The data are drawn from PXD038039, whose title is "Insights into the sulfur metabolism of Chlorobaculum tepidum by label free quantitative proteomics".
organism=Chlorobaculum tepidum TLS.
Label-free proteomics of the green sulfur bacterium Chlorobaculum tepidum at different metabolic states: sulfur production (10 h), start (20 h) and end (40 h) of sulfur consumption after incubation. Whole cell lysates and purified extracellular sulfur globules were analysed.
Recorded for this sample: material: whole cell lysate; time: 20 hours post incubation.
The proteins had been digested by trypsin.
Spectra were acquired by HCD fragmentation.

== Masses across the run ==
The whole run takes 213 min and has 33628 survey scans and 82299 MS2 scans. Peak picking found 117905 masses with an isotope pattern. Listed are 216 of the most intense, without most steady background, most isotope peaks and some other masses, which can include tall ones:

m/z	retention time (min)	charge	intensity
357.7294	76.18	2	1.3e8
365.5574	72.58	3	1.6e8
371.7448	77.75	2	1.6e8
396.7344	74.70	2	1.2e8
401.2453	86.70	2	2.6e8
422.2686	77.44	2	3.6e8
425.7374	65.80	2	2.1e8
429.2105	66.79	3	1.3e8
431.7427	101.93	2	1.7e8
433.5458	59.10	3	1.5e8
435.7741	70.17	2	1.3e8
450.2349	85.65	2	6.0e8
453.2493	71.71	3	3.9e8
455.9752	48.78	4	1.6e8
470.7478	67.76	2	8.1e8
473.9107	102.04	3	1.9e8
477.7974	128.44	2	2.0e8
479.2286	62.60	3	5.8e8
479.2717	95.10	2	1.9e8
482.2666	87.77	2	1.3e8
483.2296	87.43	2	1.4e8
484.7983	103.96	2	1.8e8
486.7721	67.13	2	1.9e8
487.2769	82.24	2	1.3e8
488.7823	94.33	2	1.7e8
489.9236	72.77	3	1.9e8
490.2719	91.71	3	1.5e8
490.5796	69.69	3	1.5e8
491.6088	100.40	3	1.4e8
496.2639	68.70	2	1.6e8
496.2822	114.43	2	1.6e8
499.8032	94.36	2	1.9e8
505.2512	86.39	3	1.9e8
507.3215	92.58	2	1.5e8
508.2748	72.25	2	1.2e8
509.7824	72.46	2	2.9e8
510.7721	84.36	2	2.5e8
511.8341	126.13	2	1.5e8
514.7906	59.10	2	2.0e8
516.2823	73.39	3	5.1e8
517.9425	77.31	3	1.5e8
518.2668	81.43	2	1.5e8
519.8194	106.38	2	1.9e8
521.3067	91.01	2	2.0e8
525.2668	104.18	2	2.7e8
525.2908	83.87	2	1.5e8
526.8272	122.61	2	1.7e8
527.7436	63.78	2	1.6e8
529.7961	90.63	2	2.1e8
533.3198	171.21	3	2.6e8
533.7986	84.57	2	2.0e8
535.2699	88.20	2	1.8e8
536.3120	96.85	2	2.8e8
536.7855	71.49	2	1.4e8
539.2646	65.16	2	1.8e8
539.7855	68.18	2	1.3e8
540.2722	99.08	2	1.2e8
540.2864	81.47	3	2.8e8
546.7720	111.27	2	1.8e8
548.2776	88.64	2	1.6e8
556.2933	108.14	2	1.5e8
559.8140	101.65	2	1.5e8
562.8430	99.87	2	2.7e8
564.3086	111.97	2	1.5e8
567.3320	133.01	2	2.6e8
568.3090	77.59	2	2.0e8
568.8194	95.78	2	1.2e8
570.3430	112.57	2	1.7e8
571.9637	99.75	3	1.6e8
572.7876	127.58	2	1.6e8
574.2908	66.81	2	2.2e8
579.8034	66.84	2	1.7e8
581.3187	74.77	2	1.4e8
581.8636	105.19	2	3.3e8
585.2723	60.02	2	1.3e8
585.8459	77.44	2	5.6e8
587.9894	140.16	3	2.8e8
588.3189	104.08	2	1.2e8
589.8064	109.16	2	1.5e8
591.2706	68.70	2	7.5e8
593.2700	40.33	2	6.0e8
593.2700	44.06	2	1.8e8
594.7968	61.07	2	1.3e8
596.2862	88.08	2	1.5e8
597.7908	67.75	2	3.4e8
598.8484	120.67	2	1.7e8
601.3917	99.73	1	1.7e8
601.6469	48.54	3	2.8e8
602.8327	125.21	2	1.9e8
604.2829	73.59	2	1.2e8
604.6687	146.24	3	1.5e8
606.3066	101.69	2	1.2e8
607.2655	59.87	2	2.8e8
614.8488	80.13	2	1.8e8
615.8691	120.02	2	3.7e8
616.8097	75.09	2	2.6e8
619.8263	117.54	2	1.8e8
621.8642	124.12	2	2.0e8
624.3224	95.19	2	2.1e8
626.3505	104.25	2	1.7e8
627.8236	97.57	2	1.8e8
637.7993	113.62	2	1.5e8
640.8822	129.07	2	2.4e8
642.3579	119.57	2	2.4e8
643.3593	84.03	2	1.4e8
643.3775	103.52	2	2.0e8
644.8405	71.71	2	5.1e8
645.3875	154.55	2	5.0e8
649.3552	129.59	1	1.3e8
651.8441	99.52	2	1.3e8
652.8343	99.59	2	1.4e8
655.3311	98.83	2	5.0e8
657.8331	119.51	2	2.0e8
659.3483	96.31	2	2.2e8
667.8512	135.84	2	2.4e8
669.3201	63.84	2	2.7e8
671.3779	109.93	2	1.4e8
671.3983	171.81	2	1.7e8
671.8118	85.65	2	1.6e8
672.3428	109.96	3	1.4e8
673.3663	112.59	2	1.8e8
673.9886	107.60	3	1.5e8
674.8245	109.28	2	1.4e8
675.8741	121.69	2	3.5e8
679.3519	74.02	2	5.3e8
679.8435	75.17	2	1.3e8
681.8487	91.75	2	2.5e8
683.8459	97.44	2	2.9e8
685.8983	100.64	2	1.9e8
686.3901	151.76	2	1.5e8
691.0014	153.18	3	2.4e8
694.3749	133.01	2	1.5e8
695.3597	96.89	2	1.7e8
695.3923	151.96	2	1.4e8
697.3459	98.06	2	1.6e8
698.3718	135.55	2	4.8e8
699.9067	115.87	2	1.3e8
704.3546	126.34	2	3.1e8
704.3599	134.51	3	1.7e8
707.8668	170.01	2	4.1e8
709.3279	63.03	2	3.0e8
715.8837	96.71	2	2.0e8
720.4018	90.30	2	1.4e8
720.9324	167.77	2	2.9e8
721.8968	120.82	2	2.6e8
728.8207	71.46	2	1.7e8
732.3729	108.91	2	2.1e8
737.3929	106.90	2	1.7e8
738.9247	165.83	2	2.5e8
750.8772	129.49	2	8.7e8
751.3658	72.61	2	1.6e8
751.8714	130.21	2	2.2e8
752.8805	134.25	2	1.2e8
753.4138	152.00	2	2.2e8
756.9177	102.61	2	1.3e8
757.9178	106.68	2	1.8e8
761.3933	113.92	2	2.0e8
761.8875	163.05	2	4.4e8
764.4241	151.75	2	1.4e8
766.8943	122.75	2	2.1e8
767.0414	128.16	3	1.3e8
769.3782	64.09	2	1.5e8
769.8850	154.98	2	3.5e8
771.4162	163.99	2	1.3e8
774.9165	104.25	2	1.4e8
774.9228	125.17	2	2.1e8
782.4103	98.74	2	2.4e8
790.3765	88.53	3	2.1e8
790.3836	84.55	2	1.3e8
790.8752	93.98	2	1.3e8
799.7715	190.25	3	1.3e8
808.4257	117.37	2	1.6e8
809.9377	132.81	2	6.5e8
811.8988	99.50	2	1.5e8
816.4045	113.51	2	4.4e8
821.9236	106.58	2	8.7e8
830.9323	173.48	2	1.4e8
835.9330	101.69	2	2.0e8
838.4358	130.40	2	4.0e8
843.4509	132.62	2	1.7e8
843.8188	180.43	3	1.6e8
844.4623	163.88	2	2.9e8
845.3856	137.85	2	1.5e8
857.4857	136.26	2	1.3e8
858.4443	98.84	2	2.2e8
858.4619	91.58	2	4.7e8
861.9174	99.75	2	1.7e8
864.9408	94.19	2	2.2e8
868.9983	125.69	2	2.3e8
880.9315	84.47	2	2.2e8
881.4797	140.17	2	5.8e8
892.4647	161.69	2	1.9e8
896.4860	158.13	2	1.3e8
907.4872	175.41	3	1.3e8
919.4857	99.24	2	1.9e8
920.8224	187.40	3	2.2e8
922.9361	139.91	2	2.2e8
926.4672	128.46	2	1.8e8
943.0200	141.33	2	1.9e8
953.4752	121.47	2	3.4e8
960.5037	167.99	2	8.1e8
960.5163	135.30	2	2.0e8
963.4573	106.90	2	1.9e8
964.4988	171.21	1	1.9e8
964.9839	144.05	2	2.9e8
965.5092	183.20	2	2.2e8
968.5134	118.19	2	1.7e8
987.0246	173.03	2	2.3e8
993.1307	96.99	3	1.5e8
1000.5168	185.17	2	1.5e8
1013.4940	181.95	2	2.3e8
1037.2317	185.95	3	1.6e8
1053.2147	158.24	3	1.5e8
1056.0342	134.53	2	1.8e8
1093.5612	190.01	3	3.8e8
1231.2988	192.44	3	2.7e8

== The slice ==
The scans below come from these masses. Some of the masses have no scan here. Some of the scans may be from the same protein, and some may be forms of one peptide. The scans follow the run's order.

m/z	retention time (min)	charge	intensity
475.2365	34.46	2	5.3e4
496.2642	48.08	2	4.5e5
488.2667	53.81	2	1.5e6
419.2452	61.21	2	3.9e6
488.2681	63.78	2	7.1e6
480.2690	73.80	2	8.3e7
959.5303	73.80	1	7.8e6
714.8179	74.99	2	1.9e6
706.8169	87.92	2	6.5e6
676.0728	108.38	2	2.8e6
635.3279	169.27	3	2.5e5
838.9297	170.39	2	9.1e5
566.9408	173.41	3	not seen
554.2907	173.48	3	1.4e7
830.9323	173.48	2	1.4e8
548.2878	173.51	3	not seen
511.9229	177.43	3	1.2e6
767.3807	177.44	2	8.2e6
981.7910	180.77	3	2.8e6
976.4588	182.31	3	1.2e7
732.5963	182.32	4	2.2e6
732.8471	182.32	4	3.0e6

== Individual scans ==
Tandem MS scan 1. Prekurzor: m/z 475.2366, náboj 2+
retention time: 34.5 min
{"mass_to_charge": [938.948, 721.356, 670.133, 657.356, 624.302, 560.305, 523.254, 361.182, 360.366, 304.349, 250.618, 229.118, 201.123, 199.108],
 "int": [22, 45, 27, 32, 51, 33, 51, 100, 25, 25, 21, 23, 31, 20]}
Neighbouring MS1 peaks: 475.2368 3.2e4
Explained peaks: y5 (523.254), y6 +T (624.302), y7 +P (721.356), y7²⁺ (361.182), b2 +ID (229.118), y6-CH4SO (560.305), y7-CH4SO (657.356), a2 (201.123), int PT (199.108)
Best match: IDPTATM[+15.9949]GK
ID confidence: very likely
Source protein: Sulfur oxidation protein SoxB (soxB, Q8KDM5)

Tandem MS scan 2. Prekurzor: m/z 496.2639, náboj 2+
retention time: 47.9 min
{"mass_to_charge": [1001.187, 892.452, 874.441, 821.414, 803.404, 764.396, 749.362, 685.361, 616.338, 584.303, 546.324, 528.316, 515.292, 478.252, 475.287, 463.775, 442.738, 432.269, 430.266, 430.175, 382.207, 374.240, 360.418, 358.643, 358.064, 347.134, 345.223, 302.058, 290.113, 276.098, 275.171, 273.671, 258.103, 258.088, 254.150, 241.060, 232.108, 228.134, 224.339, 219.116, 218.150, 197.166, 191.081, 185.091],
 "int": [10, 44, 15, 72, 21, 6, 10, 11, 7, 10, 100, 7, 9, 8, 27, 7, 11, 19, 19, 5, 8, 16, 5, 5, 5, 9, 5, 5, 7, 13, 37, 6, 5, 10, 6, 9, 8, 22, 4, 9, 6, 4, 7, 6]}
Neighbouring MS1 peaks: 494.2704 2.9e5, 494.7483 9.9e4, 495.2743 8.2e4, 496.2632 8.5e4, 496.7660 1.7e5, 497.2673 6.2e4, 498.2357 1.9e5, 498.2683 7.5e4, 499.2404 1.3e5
Explained peaks: y2 +AK (218.150), y3 +G (275.171), y4 +V (374.240), y5 +T (475.287), y6 +A (546.324), y7 +W[+31.9898] (764.396), y8 +G (821.414), y9 +A (892.452), b3 +VAG (228.134), y6-H2O (528.316), y8-H2O (803.404), y9-H2O (874.441), int GW[+31.9898] (276.098), int W[+31.9898]A (290.113), int AGW[+31.9898] (347.134)
Best match: VAGW[+31.9898]ATVGAK
ID confidence: very likely
Source protein: Sulfur oxidation protein SoxB (soxB, Q8KDM5)

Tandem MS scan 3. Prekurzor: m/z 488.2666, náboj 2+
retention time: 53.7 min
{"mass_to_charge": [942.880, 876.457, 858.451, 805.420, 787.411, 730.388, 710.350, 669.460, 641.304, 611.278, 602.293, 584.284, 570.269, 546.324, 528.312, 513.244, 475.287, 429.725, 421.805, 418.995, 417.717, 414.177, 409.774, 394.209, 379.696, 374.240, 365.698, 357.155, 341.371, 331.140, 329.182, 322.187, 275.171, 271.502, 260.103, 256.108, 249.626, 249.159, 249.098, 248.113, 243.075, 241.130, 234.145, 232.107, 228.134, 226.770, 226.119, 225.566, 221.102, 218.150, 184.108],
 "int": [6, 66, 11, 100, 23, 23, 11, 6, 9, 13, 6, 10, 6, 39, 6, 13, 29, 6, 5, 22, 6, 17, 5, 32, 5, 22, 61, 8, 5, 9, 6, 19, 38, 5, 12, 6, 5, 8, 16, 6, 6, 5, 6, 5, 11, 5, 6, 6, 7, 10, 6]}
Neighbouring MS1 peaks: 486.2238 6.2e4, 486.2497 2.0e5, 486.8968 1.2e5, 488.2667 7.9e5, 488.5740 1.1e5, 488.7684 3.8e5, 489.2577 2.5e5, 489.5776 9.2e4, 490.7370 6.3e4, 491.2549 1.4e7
Relative to scan 2, this peptide measures about 15.99 Da lighter. Recurring here: that scan's b3, y2, y3, y4, y5 and y6. Shifted by that mass: scan 2's y8 to 805.420, y9 to 876.457.
Explained peaks: y2 +AK (218.150), y3 +G (275.171), y4 +V (374.240), y5 +T (475.287), y6 +A (546.324), y8 +GW[+15.9949] (805.420), y9 +A (876.457), b3 +VAG (228.134), b6 +W[+15.9949]AT (602.293), y6-H2O (528.312), y7-H2O (730.388), y7-H2O²⁺ (365.698), y8-H2O (787.411), y8-H2O²⁺ (394.209), y9-H2O (858.451), y9-H2O²⁺ (429.725), b6-H2O (584.284), int GW[+15.9949]-CO (232.107), int GW[+15.9949] (260.103), int ATVG (329.182), int AGW[+15.9949] (331.140)
Best match: VAGW[+15.9949]ATVGAK
ID confidence: very likely
Source protein: Sulfur oxidation protein SoxB (soxB, Q8KDM5)

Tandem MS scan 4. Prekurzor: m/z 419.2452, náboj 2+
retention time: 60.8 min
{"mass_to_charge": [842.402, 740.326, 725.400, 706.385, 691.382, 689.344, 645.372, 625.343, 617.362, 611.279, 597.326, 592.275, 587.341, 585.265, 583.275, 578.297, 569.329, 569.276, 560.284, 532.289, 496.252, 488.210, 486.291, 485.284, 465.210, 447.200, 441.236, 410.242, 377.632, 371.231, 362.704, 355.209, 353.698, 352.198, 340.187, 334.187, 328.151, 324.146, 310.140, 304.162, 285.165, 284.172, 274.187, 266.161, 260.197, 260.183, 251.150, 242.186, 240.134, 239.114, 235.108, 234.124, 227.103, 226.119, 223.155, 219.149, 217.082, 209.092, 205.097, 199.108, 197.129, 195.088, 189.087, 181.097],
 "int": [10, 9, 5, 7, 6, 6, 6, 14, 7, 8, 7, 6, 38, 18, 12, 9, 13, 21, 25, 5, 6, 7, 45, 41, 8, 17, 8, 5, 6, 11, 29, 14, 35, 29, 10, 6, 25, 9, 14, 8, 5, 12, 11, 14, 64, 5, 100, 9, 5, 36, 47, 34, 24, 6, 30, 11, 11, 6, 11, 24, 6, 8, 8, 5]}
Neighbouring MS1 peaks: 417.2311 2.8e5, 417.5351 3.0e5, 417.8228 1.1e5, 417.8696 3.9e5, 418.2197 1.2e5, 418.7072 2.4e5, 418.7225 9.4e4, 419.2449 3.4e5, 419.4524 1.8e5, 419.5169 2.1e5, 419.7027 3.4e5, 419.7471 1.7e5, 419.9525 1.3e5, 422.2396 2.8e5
Explained peaks: y2 +LK (260.197), y4 +PE (486.291), y5 +T (587.341), y6²⁺ +H (362.704), b2 +LH (251.150), b3 +T (352.198), b5 +PE (578.297), b6 +L (691.382), y2-H2O (242.186), y3-H2O (371.231), y5-H2O (569.329), y5-H2O²⁺ (285.165), y6-H2O (706.385), y6-H2O²⁺ (353.698), b3-H2O (334.187), b5-H2O (560.284), a2 (223.155), parent-H2O²⁺ (410.242), int TP-H2O (181.097), int TP (199.108), int PE-H2O (209.092), int PE (227.103), int HT (239.114), int TPE-H2O (310.140), int TPE (328.151), int PEL (340.187), int TPEL (441.236), int HTPE (465.210)
Best match: LHTPELK
ID confidence: near certain
Source protein: Sulfur oxidation protein SoxB (soxB, Q8KDM5)

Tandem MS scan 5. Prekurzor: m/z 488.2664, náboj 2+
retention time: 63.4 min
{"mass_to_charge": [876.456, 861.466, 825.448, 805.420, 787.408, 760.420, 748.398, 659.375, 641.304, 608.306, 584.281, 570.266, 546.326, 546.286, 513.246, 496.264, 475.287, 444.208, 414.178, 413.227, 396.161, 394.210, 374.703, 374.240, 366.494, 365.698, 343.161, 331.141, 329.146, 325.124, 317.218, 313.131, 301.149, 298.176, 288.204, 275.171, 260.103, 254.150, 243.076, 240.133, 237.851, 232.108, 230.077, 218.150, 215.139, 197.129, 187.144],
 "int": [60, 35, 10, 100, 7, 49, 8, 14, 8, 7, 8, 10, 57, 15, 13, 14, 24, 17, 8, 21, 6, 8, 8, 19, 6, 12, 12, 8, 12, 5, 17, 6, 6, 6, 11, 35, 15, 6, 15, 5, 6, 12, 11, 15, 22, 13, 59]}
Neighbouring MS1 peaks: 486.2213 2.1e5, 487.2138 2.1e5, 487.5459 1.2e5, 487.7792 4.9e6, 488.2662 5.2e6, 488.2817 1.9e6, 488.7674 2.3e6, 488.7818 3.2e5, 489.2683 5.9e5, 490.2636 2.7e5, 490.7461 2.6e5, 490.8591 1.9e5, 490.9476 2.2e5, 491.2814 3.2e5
Same precursor as scan 3, but 10 min later. Recurring here: scan 3's y2, y3, y4, y5, y6, y8 and y9.
Explained peaks: y2 +AK (218.150), y3 +G (275.171), y4 +V (374.240), y5 +T (475.287), y6 +A (546.326), y7 +W[+15.9949] (748.398), y7²⁺ (374.703), y8 +G (805.420), y9 +A (876.456), y7-H2O²⁺ (365.698), y8-H2O (787.408), y8-H2O²⁺ (394.210), b6-H2O (584.281), int GW[+15.9949]-CO (232.108), int GW[+15.9949] (260.103), int AGW[+15.9949] (331.141)
Best match: VAGW[+15.9949]ATVGAK
ID confidence: very likely
Source protein: Sulfur oxidation protein SoxB (soxB, Q8KDM5)

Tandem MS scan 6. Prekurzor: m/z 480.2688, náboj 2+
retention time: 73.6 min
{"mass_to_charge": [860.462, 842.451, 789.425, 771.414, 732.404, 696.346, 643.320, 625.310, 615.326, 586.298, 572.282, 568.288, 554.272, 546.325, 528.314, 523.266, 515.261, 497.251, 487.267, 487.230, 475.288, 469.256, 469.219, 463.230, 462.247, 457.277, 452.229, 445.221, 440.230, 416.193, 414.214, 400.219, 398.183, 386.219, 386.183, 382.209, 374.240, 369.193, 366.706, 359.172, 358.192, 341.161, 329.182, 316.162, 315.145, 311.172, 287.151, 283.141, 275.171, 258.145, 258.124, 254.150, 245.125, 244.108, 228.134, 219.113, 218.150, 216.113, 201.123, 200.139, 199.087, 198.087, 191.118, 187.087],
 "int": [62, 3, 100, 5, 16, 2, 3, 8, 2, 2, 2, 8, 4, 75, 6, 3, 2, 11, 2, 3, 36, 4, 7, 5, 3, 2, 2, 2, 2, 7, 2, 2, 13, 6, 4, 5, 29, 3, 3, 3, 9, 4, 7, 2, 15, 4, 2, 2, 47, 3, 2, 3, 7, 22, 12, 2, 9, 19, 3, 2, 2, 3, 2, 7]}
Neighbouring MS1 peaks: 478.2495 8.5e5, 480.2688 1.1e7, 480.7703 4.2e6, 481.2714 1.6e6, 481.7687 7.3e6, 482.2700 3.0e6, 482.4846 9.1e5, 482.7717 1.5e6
Relative to scan 5, this peptide measures about 16.00 Da lighter. Recurring here: scan 5's y2, y3, y4, y5 and y6. Shifted by that mass, divided by the ion's charge: scan 5's y7 to 732.404, y7²⁺ to 366.706, y8 to 789.425, y9 to 860.462.
Explained peaks: y2 +AK (218.150), y3 +G (275.171), y4 +V (374.240), y5 +T (475.288), y6 +A (546.325), y7 +W (732.404), y7²⁺ (366.706), y8 +G (789.425), y9 +A (860.462), b3 +VAG (228.134), b4 +W (414.214), b6 +AT (586.298), y2-NH3 (201.123), y3-NH3 (258.145), y5-H2O (457.277), y6-H2O (528.314), y7-NH3²⁺ (358.192), y8-H2O (771.414), y9-H2O (842.451), b6-H2O (568.288), a3 (200.139), a4 (386.219), int GW-CO (216.113), int GW (244.108), int WA (258.124), int AGW (315.145), int ATVG (329.182), int WAT-H2O (341.161), int WAT (359.172), int AGWA (386.183), int GWAT (416.193)
Best match: VAGWATVGAK
ID confidence: near certain
Source protein: Sulfur oxidation protein SoxB (soxB, Q8KDM5)

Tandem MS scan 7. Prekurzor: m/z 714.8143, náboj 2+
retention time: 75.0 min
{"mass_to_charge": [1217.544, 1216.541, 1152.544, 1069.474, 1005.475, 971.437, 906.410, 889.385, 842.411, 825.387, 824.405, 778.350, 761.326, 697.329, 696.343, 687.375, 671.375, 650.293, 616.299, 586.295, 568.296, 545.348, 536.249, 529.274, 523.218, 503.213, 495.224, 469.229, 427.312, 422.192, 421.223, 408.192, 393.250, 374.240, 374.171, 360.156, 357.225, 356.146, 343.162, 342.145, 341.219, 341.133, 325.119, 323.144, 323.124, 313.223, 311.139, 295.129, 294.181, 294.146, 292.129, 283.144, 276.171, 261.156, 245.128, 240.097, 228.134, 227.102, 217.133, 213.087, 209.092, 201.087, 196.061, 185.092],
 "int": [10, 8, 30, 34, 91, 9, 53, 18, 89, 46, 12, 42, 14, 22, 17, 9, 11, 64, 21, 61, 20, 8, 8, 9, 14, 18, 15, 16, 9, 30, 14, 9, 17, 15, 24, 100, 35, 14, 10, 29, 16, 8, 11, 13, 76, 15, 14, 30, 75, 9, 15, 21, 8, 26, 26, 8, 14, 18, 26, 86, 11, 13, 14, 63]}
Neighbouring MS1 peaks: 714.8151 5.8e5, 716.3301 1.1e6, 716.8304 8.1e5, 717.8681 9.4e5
Explained peaks: y3 +M[+15.9949]VR (421.223), y4 +D (536.249), y6 +GG (650.293), y7 +Q (778.350), y8 +Q (906.410), y9 +Y (1069.474), y10 +F (1216.541), b2 +DP (213.087), b3 +F (360.156), b4 +Y (523.218), y3-CH4SO (357.225), y5-CH4SO (529.274), y6-CH4SO (586.295), y8-CH4SO (842.411), y8-NH3 (889.385), y9-CH4SO (1005.475), y10-CH4SO (1152.544), b3-H2O (342.145), b6-H2O (761.326), a2 (185.092), a4 (495.224), int PFY (408.192), y10 M+1 (1217.544)
Best match: DPFYQQGGDM[+15.9949]VR
ID confidence: near certain
Source protein: Sulfur oxidation protein SoxB (soxB, Q8KDM5)

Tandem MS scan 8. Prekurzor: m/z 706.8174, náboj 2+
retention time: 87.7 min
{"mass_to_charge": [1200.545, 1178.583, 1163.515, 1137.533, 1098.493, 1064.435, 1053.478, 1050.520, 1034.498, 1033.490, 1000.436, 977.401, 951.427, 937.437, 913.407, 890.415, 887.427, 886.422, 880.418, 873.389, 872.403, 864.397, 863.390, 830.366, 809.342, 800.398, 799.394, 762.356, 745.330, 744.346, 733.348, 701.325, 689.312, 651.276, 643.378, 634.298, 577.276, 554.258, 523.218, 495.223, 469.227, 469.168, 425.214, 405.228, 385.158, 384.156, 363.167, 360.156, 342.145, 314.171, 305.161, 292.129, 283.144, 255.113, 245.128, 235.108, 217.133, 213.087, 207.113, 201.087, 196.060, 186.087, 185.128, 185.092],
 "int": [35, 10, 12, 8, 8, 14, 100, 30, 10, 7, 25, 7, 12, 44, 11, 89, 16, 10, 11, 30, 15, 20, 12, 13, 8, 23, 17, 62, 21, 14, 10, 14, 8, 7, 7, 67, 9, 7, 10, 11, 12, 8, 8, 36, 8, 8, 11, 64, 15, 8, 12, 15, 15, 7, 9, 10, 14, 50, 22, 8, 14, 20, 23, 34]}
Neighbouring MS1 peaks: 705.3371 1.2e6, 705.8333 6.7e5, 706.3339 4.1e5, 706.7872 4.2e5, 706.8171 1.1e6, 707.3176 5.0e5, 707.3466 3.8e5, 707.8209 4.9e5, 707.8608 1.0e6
Relative to scan 7, the neutral mass is about 15.99 Da lighter. The peaks in common include scan 7's b2, b3 and b4. Shifted by that mass: scan 7's y3 to 405.228, y6 to 634.298, y7 to 762.356, y8 to 890.415, y9 to 1053.478.
Explained peaks: y3 +MVR (405.228), y5 +GD (577.276), y6 +G (634.298), y7 +Q (762.356), y8 +Q (890.415), y9 +Y (1053.478), y10 +F (1200.545), b2 +DP (213.087), b3 +F (360.156), b4 +Y (523.218), b5 +Q (651.276), y7-H2O (744.346), y7-NH3 (745.330), y8-H2O (872.403), y8-NH3 (873.389), b3-H2O (342.145), a2 (185.092), a4 (495.223), int QG (186.087), int PF-CO (217.133), int PF (245.128), int YQ (292.129)
Best match: DPFYQQGGDMVR
ID confidence: near certain
Source protein: Sulfur oxidation protein SoxB (soxB, Q8KDM5)

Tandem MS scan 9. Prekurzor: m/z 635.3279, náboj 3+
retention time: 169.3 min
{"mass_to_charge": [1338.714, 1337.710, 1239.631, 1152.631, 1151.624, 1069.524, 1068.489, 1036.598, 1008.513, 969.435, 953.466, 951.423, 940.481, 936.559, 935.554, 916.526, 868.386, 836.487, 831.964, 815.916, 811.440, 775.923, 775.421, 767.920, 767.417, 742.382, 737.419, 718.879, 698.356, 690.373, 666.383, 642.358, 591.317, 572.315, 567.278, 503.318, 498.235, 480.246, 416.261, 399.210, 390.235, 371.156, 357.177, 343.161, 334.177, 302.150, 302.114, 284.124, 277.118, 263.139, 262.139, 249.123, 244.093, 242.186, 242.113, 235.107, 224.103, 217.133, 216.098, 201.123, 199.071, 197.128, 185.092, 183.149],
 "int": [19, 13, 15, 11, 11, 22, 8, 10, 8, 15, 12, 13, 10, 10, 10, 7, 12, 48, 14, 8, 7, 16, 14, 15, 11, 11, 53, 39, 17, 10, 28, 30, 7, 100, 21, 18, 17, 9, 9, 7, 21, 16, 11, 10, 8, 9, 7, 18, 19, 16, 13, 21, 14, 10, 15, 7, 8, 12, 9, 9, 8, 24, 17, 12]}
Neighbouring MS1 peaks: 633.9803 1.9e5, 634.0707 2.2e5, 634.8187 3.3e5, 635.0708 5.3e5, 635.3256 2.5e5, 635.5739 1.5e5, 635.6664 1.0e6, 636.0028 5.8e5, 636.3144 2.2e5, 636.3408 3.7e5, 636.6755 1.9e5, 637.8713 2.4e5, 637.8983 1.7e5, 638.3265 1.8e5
Explained peaks: y2 +DK (262.139), y3 +K (390.235), y4 +L (503.318), y5 +Y (666.383), y6 +A (737.419), y7 +V (836.487), y8 +V (935.554), y9 +T (1036.598), y10 +D (1151.624), y11 +W (1337.710), y13²⁺ +PV (767.417), b2 +SP (185.092), b3 +G (242.113), b4 +E (371.156), b6 +PV (567.278), b8 +WD (868.386), b9 +T (969.435), b10 +V (1068.489), b3-H2O (224.103), b9-H2O (951.423), a4 (343.161), int PGE (284.124), int VAY (334.177), int PGEPV (480.246), int PVWD (498.235), y13²⁺ M+1 (767.920), y8 M+1 (936.559), y10 M+1 (1152.631), y11 M+1 (1338.714)
Best match: SPGEPVWDTVVAYLKDK
ID confidence: very likely
Source protein: Sulfur oxidation protein SoxB (soxB, Q8KDM5)
Likely also present: FEFPFGIEEIEGIHSR, 3+, precursor 636.32. Ions: b2 (277.118), y3 (399.210), y6 (698.356), y7 (811.440), y8 (940.481), y9 (1069.524), y11 (1239.631)

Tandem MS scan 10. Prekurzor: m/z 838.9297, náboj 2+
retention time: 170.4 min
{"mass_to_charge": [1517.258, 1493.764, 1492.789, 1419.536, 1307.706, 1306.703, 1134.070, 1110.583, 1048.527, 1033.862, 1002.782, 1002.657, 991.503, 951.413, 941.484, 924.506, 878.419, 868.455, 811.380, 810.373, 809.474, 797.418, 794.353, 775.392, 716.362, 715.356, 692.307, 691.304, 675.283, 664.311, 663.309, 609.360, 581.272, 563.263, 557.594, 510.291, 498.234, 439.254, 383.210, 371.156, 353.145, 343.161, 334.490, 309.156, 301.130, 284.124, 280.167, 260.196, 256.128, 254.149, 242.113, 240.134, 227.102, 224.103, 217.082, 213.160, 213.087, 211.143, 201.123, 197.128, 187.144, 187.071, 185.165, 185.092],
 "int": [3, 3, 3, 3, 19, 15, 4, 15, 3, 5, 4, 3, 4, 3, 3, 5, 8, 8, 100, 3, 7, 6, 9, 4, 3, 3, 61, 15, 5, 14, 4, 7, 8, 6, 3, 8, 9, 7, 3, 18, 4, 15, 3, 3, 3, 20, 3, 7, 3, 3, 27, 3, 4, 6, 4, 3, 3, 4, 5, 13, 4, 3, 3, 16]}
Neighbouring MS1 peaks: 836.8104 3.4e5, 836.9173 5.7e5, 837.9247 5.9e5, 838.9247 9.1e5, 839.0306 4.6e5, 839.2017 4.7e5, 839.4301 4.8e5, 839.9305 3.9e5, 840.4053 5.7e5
Explained peaks: none
Best match: unknown

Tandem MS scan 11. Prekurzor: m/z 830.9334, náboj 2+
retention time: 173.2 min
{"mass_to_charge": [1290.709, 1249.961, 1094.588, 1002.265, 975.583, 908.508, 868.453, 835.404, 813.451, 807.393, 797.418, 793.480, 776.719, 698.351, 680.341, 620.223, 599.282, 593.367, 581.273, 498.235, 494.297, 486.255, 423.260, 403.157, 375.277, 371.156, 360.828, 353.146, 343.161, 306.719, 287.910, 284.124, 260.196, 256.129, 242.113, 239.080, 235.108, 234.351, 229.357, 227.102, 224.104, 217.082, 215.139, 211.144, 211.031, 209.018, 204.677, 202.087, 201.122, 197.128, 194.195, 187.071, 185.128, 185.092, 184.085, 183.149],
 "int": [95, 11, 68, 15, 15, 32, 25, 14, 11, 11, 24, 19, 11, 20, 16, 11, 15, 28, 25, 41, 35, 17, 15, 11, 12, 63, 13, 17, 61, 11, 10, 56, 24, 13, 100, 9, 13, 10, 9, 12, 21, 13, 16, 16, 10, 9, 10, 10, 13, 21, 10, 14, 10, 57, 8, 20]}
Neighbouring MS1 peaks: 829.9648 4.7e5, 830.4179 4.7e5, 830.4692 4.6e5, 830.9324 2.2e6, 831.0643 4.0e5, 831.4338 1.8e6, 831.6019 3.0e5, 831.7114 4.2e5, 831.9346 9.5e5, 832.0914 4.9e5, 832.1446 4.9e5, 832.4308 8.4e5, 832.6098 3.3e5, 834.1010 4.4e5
Compared with scan 9, this peptide measures about 243.11 Da lighter. Shared peaks include that scan's b2, b3 and b4. Shifted by that mass: that scan's y6 to 494.297 (y4 here), y7 to 593.367 (y5 here), y9 to 793.480 (y7 here), y10 to 908.508 (y8 here), y11 to 1094.588 (y9 here).
Explained peaks: y2 +LK (260.196), y3 +Y (423.260), y4 +A (494.297), y5 +V (593.367), y7 +TV (793.480), y8 +D (908.508), y9 +W (1094.588), y11 +PV (1290.709), b2 +SP (185.092), b3 +G (242.113), b4 +E (371.156), b3-H2O (224.104), b4-H2O (353.146), a4 (343.161), int GE (187.071), int PV (197.128), int TV (201.122), int DT (217.082), int EP (227.102), int AY (235.108), int PGE (284.124), int PVWD (498.235), int PVWDT (599.282), int PVWDTV (698.351)
Best match: SPGEPVWDTVVAYLK
ID confidence: near certain
Source protein: Sulfur oxidation protein SoxB (soxB, Q8KDM5)

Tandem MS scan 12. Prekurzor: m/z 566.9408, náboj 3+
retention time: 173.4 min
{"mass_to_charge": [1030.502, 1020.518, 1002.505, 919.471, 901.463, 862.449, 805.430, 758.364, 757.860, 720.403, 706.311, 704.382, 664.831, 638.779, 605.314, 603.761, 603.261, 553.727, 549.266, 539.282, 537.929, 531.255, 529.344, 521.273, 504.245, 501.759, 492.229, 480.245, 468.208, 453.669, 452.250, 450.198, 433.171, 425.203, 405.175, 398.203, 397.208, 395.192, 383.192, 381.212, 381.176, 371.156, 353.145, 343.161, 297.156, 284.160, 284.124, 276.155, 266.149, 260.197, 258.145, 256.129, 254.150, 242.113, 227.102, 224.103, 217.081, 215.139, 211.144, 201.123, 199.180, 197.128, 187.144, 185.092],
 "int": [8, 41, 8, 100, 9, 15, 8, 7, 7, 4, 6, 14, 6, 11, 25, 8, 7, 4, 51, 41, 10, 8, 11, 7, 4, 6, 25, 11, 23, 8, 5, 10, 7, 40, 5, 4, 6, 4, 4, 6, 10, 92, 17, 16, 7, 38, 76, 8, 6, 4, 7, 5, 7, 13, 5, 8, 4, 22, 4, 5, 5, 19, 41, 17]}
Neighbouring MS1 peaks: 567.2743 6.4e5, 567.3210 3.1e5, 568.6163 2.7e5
Explained peaks: y2 +LK (260.197), y11²⁺ (664.831), y13²⁺ +GE (757.860), y14³⁺ +P (537.929), b2 +SP (185.092), b3 +G (242.113), b4 +E (371.156), b5 +P (468.208), b3-H2O (224.103), b4-H2O (353.145), b5-H2O (450.198), b6-H2O (549.266), a4 (343.161), int PGE (284.124), int PGEP (381.176), int GEPV (383.192), int PGEPV (480.245), y13²⁺ M+1 (758.364)
Best match: SPGEPVWDTVVAYLK with a calcium ion in place of two protons (+37.947 Da) (unlocalised)
ID confidence: toss-up
Source protein: Sulfur oxidation protein SoxB (soxB, Q8KDM5), if the peptide is right

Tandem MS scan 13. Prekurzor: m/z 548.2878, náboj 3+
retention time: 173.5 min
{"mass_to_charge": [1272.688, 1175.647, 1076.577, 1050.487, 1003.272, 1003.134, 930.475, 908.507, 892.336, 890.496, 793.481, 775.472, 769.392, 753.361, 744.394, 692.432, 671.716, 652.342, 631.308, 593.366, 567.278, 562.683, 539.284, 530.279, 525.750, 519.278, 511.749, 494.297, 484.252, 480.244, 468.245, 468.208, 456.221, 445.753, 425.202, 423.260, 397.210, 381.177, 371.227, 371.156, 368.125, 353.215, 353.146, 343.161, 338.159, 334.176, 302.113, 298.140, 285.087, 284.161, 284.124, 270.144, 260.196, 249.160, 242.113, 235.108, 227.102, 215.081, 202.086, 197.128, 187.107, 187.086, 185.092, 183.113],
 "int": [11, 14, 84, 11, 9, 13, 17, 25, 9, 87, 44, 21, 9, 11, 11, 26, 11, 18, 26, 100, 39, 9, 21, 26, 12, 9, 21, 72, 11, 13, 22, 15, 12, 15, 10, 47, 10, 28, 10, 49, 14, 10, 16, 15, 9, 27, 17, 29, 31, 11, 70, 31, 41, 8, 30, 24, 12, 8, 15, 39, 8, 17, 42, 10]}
Against scan 11, the neutral mass is about 18.01 Da lighter. Recurring here: that scan's b2, b3, b4, y2, y3, y4, y5 and y7. Shifted by that mass: scan 11's y8 to 890.496, y9 to 1076.577, y11 to 1272.688.
Explained peaks: y2 +LK (260.196), y3 +Y (423.260), y4 +A (494.297), y5 +V (593.366), y6 +V (692.432), y7 +T (793.481), y8 +D[-18.0106] (890.496), y8²⁺ (445.753), y9 +W (1076.577), y10 +V (1175.647), y11 +P (1272.688), y14³⁺ +PGE (519.278), b2 +SP (185.092), b3 +G (242.113), b4 +E (371.156), b5 +P (468.208), b6 +V (567.278), b7 +W (753.361), b10 +D[-18.0106]TV (1050.487), y7-H2O (775.472), y9-NH3²⁺ (530.279), b4-H2O (353.146), a4 (343.161), a6 (539.284), int PV (197.128), int EP (227.102), int AY (235.108), int PGE (284.124), int D[-18.0106]TV (298.140), int VAY (334.176), int TVVA (371.227), int PGEP (381.177), int D[-18.0106]TVV (397.210), int PGEPV (480.244)
Best match: SPGEPVWD[-18.0106]TVVAYLK
ID confidence: likely
Next best: SPGEPVWDT[-18.0106]VVAYLK - long shot
Source protein: Sulfur oxidation protein SoxB (soxB, Q8KDM5)

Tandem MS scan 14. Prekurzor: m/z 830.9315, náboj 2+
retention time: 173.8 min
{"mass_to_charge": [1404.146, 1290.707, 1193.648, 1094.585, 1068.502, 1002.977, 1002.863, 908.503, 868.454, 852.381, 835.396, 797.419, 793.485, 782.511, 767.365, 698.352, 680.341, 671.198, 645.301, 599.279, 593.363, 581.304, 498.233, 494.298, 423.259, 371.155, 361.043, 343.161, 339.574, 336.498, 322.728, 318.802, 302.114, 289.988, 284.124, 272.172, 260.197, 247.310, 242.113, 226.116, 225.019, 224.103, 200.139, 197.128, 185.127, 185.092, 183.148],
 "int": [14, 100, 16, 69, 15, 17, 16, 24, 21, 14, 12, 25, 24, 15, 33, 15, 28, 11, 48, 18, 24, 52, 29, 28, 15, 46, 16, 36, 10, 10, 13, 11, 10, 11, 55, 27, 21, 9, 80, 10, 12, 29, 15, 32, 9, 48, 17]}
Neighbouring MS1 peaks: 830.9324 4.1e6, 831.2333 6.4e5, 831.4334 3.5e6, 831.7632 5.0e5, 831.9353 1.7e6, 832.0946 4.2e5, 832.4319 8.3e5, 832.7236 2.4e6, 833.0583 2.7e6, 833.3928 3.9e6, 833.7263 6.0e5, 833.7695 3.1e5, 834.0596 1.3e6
Same precursor as scan 11. Recurring here: scan 11's y2, y3, y4, y5, y7, y8, y9 and y11.
Explained peaks: y2 +LK (260.197), y3 +Y (423.259), y4 +A (494.298), y5 +V (593.363), y7 +TV (793.485), y8 +D (908.503), y9 +W (1094.585), y10 +V (1193.648), y11 +P (1290.707), b2 +SP (185.092), b3 +G (242.113), b4 +E (371.155), b10 (1068.502), b3-H2O (224.103), a4 (343.161), int PV (197.128), int PGE (284.124), int WD (302.114), int PVWD (498.233), int PVWDT (599.279), int PVWDTV (698.352)
Best match: SPGEPVWDTVVAYLK
ID confidence: near certain
Source protein: Sulfur oxidation protein SoxB (soxB, Q8KDM5)

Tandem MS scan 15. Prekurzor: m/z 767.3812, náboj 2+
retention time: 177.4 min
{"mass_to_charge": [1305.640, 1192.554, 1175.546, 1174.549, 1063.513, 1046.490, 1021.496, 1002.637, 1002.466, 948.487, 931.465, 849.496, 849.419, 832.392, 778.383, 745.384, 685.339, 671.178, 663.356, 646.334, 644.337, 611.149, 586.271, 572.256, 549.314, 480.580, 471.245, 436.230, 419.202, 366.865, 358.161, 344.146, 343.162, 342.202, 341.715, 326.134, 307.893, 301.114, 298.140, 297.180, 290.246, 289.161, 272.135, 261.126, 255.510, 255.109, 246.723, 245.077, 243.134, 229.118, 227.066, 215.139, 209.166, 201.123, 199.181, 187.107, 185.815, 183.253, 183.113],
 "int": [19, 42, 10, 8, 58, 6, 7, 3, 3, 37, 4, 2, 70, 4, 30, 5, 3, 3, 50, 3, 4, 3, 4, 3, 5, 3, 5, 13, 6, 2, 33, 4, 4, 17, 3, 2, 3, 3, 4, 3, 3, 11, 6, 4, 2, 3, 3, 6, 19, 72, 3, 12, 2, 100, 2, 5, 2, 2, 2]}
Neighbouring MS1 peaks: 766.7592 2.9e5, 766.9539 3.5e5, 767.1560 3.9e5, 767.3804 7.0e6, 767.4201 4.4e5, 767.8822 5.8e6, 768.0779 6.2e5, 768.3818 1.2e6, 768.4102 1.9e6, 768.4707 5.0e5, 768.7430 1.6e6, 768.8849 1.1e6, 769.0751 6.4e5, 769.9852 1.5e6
Explained peaks: y2 +NR (289.161), y3 +F (436.230), y4 +L (549.314), y5 +N (663.356), y6 +D (778.383), y7 +A (849.419), y8 +V (948.487), y9 +D (1063.513), y10 +E (1192.554), y11 +L (1305.640), b2 +DI (229.118), b3 +L (342.202), b4 +E (471.245), b5 +D (586.271), b6 +V (685.339), y2-NH3 (272.135), y3-NH3 (419.202), y5-NH3 (646.334), y7-NH3 (832.392), y8-NH3 (931.465), y9-NH3 (1046.490), y10-H2O (1174.549), a2 (201.123), int LE-CO (215.139), int ED-H2O (227.066), int LE (243.134), int ED (245.077), int ADN (301.114), int EDV-H2O (326.134), int DNL (343.162), int EDV (344.146), int LED (358.161), y10-H2O M+1 (1175.546)
Best match: DILEDVADNLFNR
ID confidence: near certain
Source protein: Sulfur oxidation protein SoxB (soxB, Q8KDM5)

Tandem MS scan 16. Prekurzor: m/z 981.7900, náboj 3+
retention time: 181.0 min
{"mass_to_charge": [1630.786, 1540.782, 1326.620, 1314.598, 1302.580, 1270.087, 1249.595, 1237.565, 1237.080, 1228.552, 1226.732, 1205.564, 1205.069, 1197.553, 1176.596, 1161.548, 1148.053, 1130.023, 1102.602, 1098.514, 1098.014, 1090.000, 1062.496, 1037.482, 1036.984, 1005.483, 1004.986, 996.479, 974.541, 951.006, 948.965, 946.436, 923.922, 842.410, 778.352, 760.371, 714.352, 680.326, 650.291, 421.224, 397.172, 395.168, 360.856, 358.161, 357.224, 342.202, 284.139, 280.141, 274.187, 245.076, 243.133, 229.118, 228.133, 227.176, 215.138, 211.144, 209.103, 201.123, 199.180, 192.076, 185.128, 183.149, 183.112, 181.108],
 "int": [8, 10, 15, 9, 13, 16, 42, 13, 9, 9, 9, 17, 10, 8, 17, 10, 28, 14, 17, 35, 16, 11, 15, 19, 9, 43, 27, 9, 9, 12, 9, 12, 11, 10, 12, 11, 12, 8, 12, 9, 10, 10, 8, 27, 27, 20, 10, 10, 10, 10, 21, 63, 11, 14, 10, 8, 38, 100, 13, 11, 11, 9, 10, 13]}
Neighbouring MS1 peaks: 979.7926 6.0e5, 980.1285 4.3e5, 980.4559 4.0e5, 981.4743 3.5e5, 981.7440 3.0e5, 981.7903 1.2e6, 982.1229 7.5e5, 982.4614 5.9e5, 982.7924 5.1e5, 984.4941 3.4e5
Against scan 7, the neutral mass is about 1514.73 Da heavier. The peaks in common include scan 7's y3, y6 and y7.
Explained peaks: y2 +VR (274.187), y3 +M[+15.9949] (421.224), y6 +GGD (650.291), y7 +Q (778.352), y17²⁺ (1036.984), y19²⁺ +AD (1130.023), b2 +DI (229.118), b3 +L (342.202), b14 (1630.786), y3-CH4SO (357.224), y7-CH4SO (714.352), y8-CH4SO (842.410), y11-CH4SO (1249.595), y17-CH4SO²⁺ (1004.986), y19-CH4SO²⁺ (1098.014), a2 (201.123), int LED (358.161), y17-CH4SO²⁺ M+1 (1005.483), y17²⁺ M+1 (1037.482), y19-CH4SO²⁺ M+1 (1098.514)
Best match: DILEDVADNLFNRDPFYQQGGDM[+15.9949]VR
ID confidence: very likely
Source protein: Sulfur oxidation protein SoxB (soxB, Q8KDM5)

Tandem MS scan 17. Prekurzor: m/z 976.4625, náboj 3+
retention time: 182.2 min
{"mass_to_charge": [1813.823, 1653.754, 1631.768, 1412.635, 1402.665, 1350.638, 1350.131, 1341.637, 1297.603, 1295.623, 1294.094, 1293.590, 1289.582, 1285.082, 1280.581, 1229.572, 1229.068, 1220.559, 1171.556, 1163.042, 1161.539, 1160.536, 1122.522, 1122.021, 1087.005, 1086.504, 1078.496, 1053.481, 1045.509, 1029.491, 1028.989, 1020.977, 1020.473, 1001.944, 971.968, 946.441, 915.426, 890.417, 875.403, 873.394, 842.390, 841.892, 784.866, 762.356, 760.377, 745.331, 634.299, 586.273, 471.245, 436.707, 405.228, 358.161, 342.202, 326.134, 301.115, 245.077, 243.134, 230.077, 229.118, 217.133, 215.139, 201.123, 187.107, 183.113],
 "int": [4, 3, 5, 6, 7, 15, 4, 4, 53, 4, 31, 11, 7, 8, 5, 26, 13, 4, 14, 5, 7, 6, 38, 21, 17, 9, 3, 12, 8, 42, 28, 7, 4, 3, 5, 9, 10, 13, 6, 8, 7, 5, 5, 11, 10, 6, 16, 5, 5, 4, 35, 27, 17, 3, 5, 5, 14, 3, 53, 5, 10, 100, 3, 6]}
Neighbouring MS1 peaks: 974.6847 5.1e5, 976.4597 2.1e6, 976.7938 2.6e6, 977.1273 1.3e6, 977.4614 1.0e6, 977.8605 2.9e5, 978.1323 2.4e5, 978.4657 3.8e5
Compared with scan 16, this peptide measures about 15.98 Da lighter. The peaks in common include that scan's b2 and b3. Moved by the same mass, divided by the ion's charge: scan 16's y6 to 634.299, y7 to 762.356, y17²⁺ to 1028.989, y19²⁺ to 1122.021.
Explained peaks: y3 +MVR (405.228), y6 +GGD (634.299), y7 +Q (762.356), y8 +Q (890.417), y9 +Y (1053.481), y11 +PF (1297.603), y12 +D (1412.635), y13²⁺ +R (784.866), y14²⁺ +N (841.892), y15²⁺ +F (915.426), y16²⁺ +L (971.968), y17²⁺ +N (1028.989), y18²⁺ +D (1086.504), y19²⁺ +A (1122.021), y20²⁺ +V (1171.556), y21²⁺ +D (1229.068), y22²⁺ +E (1293.590), y23²⁺ +L (1350.131), b2 +DI (229.118), b3 +L (342.202), b4 +E (471.245), b5 +D (586.273), y7-NH3 (745.331), y8-NH3 (873.394), y8-H2O²⁺ (436.707), y11-NH3 (1280.581), y17-NH3²⁺ (1020.473), y20-NH3²⁺ (1163.042), y21-NH3²⁺ (1220.559), y22-NH3²⁺ (1285.082), b12-H2O (1341.637), a2 (201.123), int LE-CO (215.139), int DN (230.077), int LE (243.134), int ED (245.077), int ADN (301.115), int LED (358.161), y14²⁺ M+1 (842.390), y17-NH3²⁺ M+1 (1020.977), y17²⁺ M+1 (1029.491), y18²⁺ M+1 (1087.005), y19²⁺ M+1 (1122.522), y21²⁺ M+1 (1229.572), y22²⁺ M+1 (1294.094)
Best match: DILEDVADNLFNRDPFYQQGGDMVR
ID confidence: near certain
Source protein: Sulfur oxidation protein SoxB (soxB, Q8KDM5)

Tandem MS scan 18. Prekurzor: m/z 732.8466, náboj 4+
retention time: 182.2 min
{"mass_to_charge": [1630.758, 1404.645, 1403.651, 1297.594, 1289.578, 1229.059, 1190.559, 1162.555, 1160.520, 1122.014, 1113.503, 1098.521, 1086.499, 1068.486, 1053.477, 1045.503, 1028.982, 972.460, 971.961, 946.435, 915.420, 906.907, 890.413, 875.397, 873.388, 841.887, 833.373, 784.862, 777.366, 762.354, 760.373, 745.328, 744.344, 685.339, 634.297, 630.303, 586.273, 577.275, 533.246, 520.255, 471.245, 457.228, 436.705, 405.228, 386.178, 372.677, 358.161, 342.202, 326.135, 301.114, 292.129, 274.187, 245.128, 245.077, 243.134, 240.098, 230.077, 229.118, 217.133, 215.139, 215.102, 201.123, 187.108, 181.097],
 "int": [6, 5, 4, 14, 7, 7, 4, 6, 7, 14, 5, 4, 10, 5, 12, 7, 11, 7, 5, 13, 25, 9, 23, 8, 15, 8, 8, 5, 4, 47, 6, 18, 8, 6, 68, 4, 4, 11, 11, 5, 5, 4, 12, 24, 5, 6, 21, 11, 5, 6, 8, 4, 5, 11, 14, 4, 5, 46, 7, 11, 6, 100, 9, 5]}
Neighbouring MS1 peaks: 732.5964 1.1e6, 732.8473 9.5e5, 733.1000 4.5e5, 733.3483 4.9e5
Explained peaks: y2 +VR (274.187), y3 +M (405.228), y4 +D (520.255), y5 +G (577.275), y6 +G (634.297), y7 +Q (762.354), y8 +Q (890.413), y9 +Y (1053.477), y11 +PF (1297.594), y13²⁺ +RD (784.862), y14²⁺ +N (841.887), y15²⁺ +F (915.420), y16²⁺ +L (971.961), y17²⁺ +N (1028.982), y18²⁺ +D (1086.499), y19²⁺ +A (1122.014), y21²⁺ +DV (1229.059), b2 +DI (229.118), b3 +L (342.202), b4 +E (471.245), b5 +D (586.273), b6 +V (685.339), b10 (1098.521), b14 (1630.758), y7-H2O (744.344), y7-NH3 (745.328), y7-H2O²⁺ (372.677), y8-NH3 (873.388), y8-H2O²⁺ (436.705), y14-NH3²⁺ (833.373), y15-NH3²⁺ (906.907), y19-NH3²⁺ (1113.503), y20-H2O²⁺ (1162.555), a2 (201.123), int DV-CO (187.108), int DV (215.102), int LE-CO (215.139), int PF-CO (217.133), int DN (230.077), int LE (243.134), int ED (245.077), int PF (245.128), int YQ (292.129), int ADN (301.114), int LED (358.161), int NRD (386.178), int LEDV (457.228), int FNRD (533.246), y16²⁺ M+1 (972.460)
Best match: DILEDVADNLFNRDPFYQQGGDMVR with an M+1 precursor
ID confidence: near certain
Source protein: Sulfur oxidation protein SoxB (soxB, Q8KDM5)

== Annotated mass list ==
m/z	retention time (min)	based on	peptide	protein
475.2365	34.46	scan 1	IDPTATM[+15.9949]GK	soxB
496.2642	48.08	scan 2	VAGW[+31.9898]ATVGAK	soxB
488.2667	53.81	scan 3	VAGW[+15.9949]ATVGAK	soxB
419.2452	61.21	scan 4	LHTPELK	soxB
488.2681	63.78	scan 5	VAGW[+15.9949]ATVGAK	soxB
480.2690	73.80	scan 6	VAGWATVGAK	soxB
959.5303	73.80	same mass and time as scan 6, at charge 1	VAGWATVGAK	soxB
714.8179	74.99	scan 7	DPFYQQGGDM[+15.9949]VR	soxB
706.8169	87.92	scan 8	DPFYQQGGDMVR	soxB
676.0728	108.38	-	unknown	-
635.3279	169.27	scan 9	SPGEPVWDTVVAYLKDK	soxB
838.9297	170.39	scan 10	unknown	-
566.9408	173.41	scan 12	SPGEPVWDTVVAYLK with a calcium ion in place of two protons (+37.947 Da) (unlocalised) (only a guess)	soxB, if the peptide is right
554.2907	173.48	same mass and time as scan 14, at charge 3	SPGEPVWDTVVAYLK	soxB
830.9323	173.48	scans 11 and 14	SPGEPVWDTVVAYLK	soxB
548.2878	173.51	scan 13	SPGEPVWD[-18.0106]TVVAYLK (site uncertain)	soxB
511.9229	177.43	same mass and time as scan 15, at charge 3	DILEDVADNLFNR	soxB
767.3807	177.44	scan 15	DILEDVADNLFNR	soxB
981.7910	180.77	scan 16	DILEDVADNLFNRDPFYQQGGDM[+15.9949]VR	soxB
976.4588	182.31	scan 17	DILEDVADNLFNRDPFYQQGGDMVR	soxB
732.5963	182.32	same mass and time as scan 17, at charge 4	DILEDVADNLFNRDPFYQQGGDMVR	soxB
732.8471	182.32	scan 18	DILEDVADNLFNRDPFYQQGGDMVR with an M+1 precursor	soxB

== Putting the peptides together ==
- Scans 1, 2, 3, 4, 5, 6, 7, 8, 9, 11, 13, 14, 15, 16, 17 and 18: 8 peptides of Sulfur oxidation protein SoxB (soxB, Q8KDM5). These scans cover residues 504-528, 536-544, 565-591 and 599-605 of its 616 residues. Scan 12 may belong here too.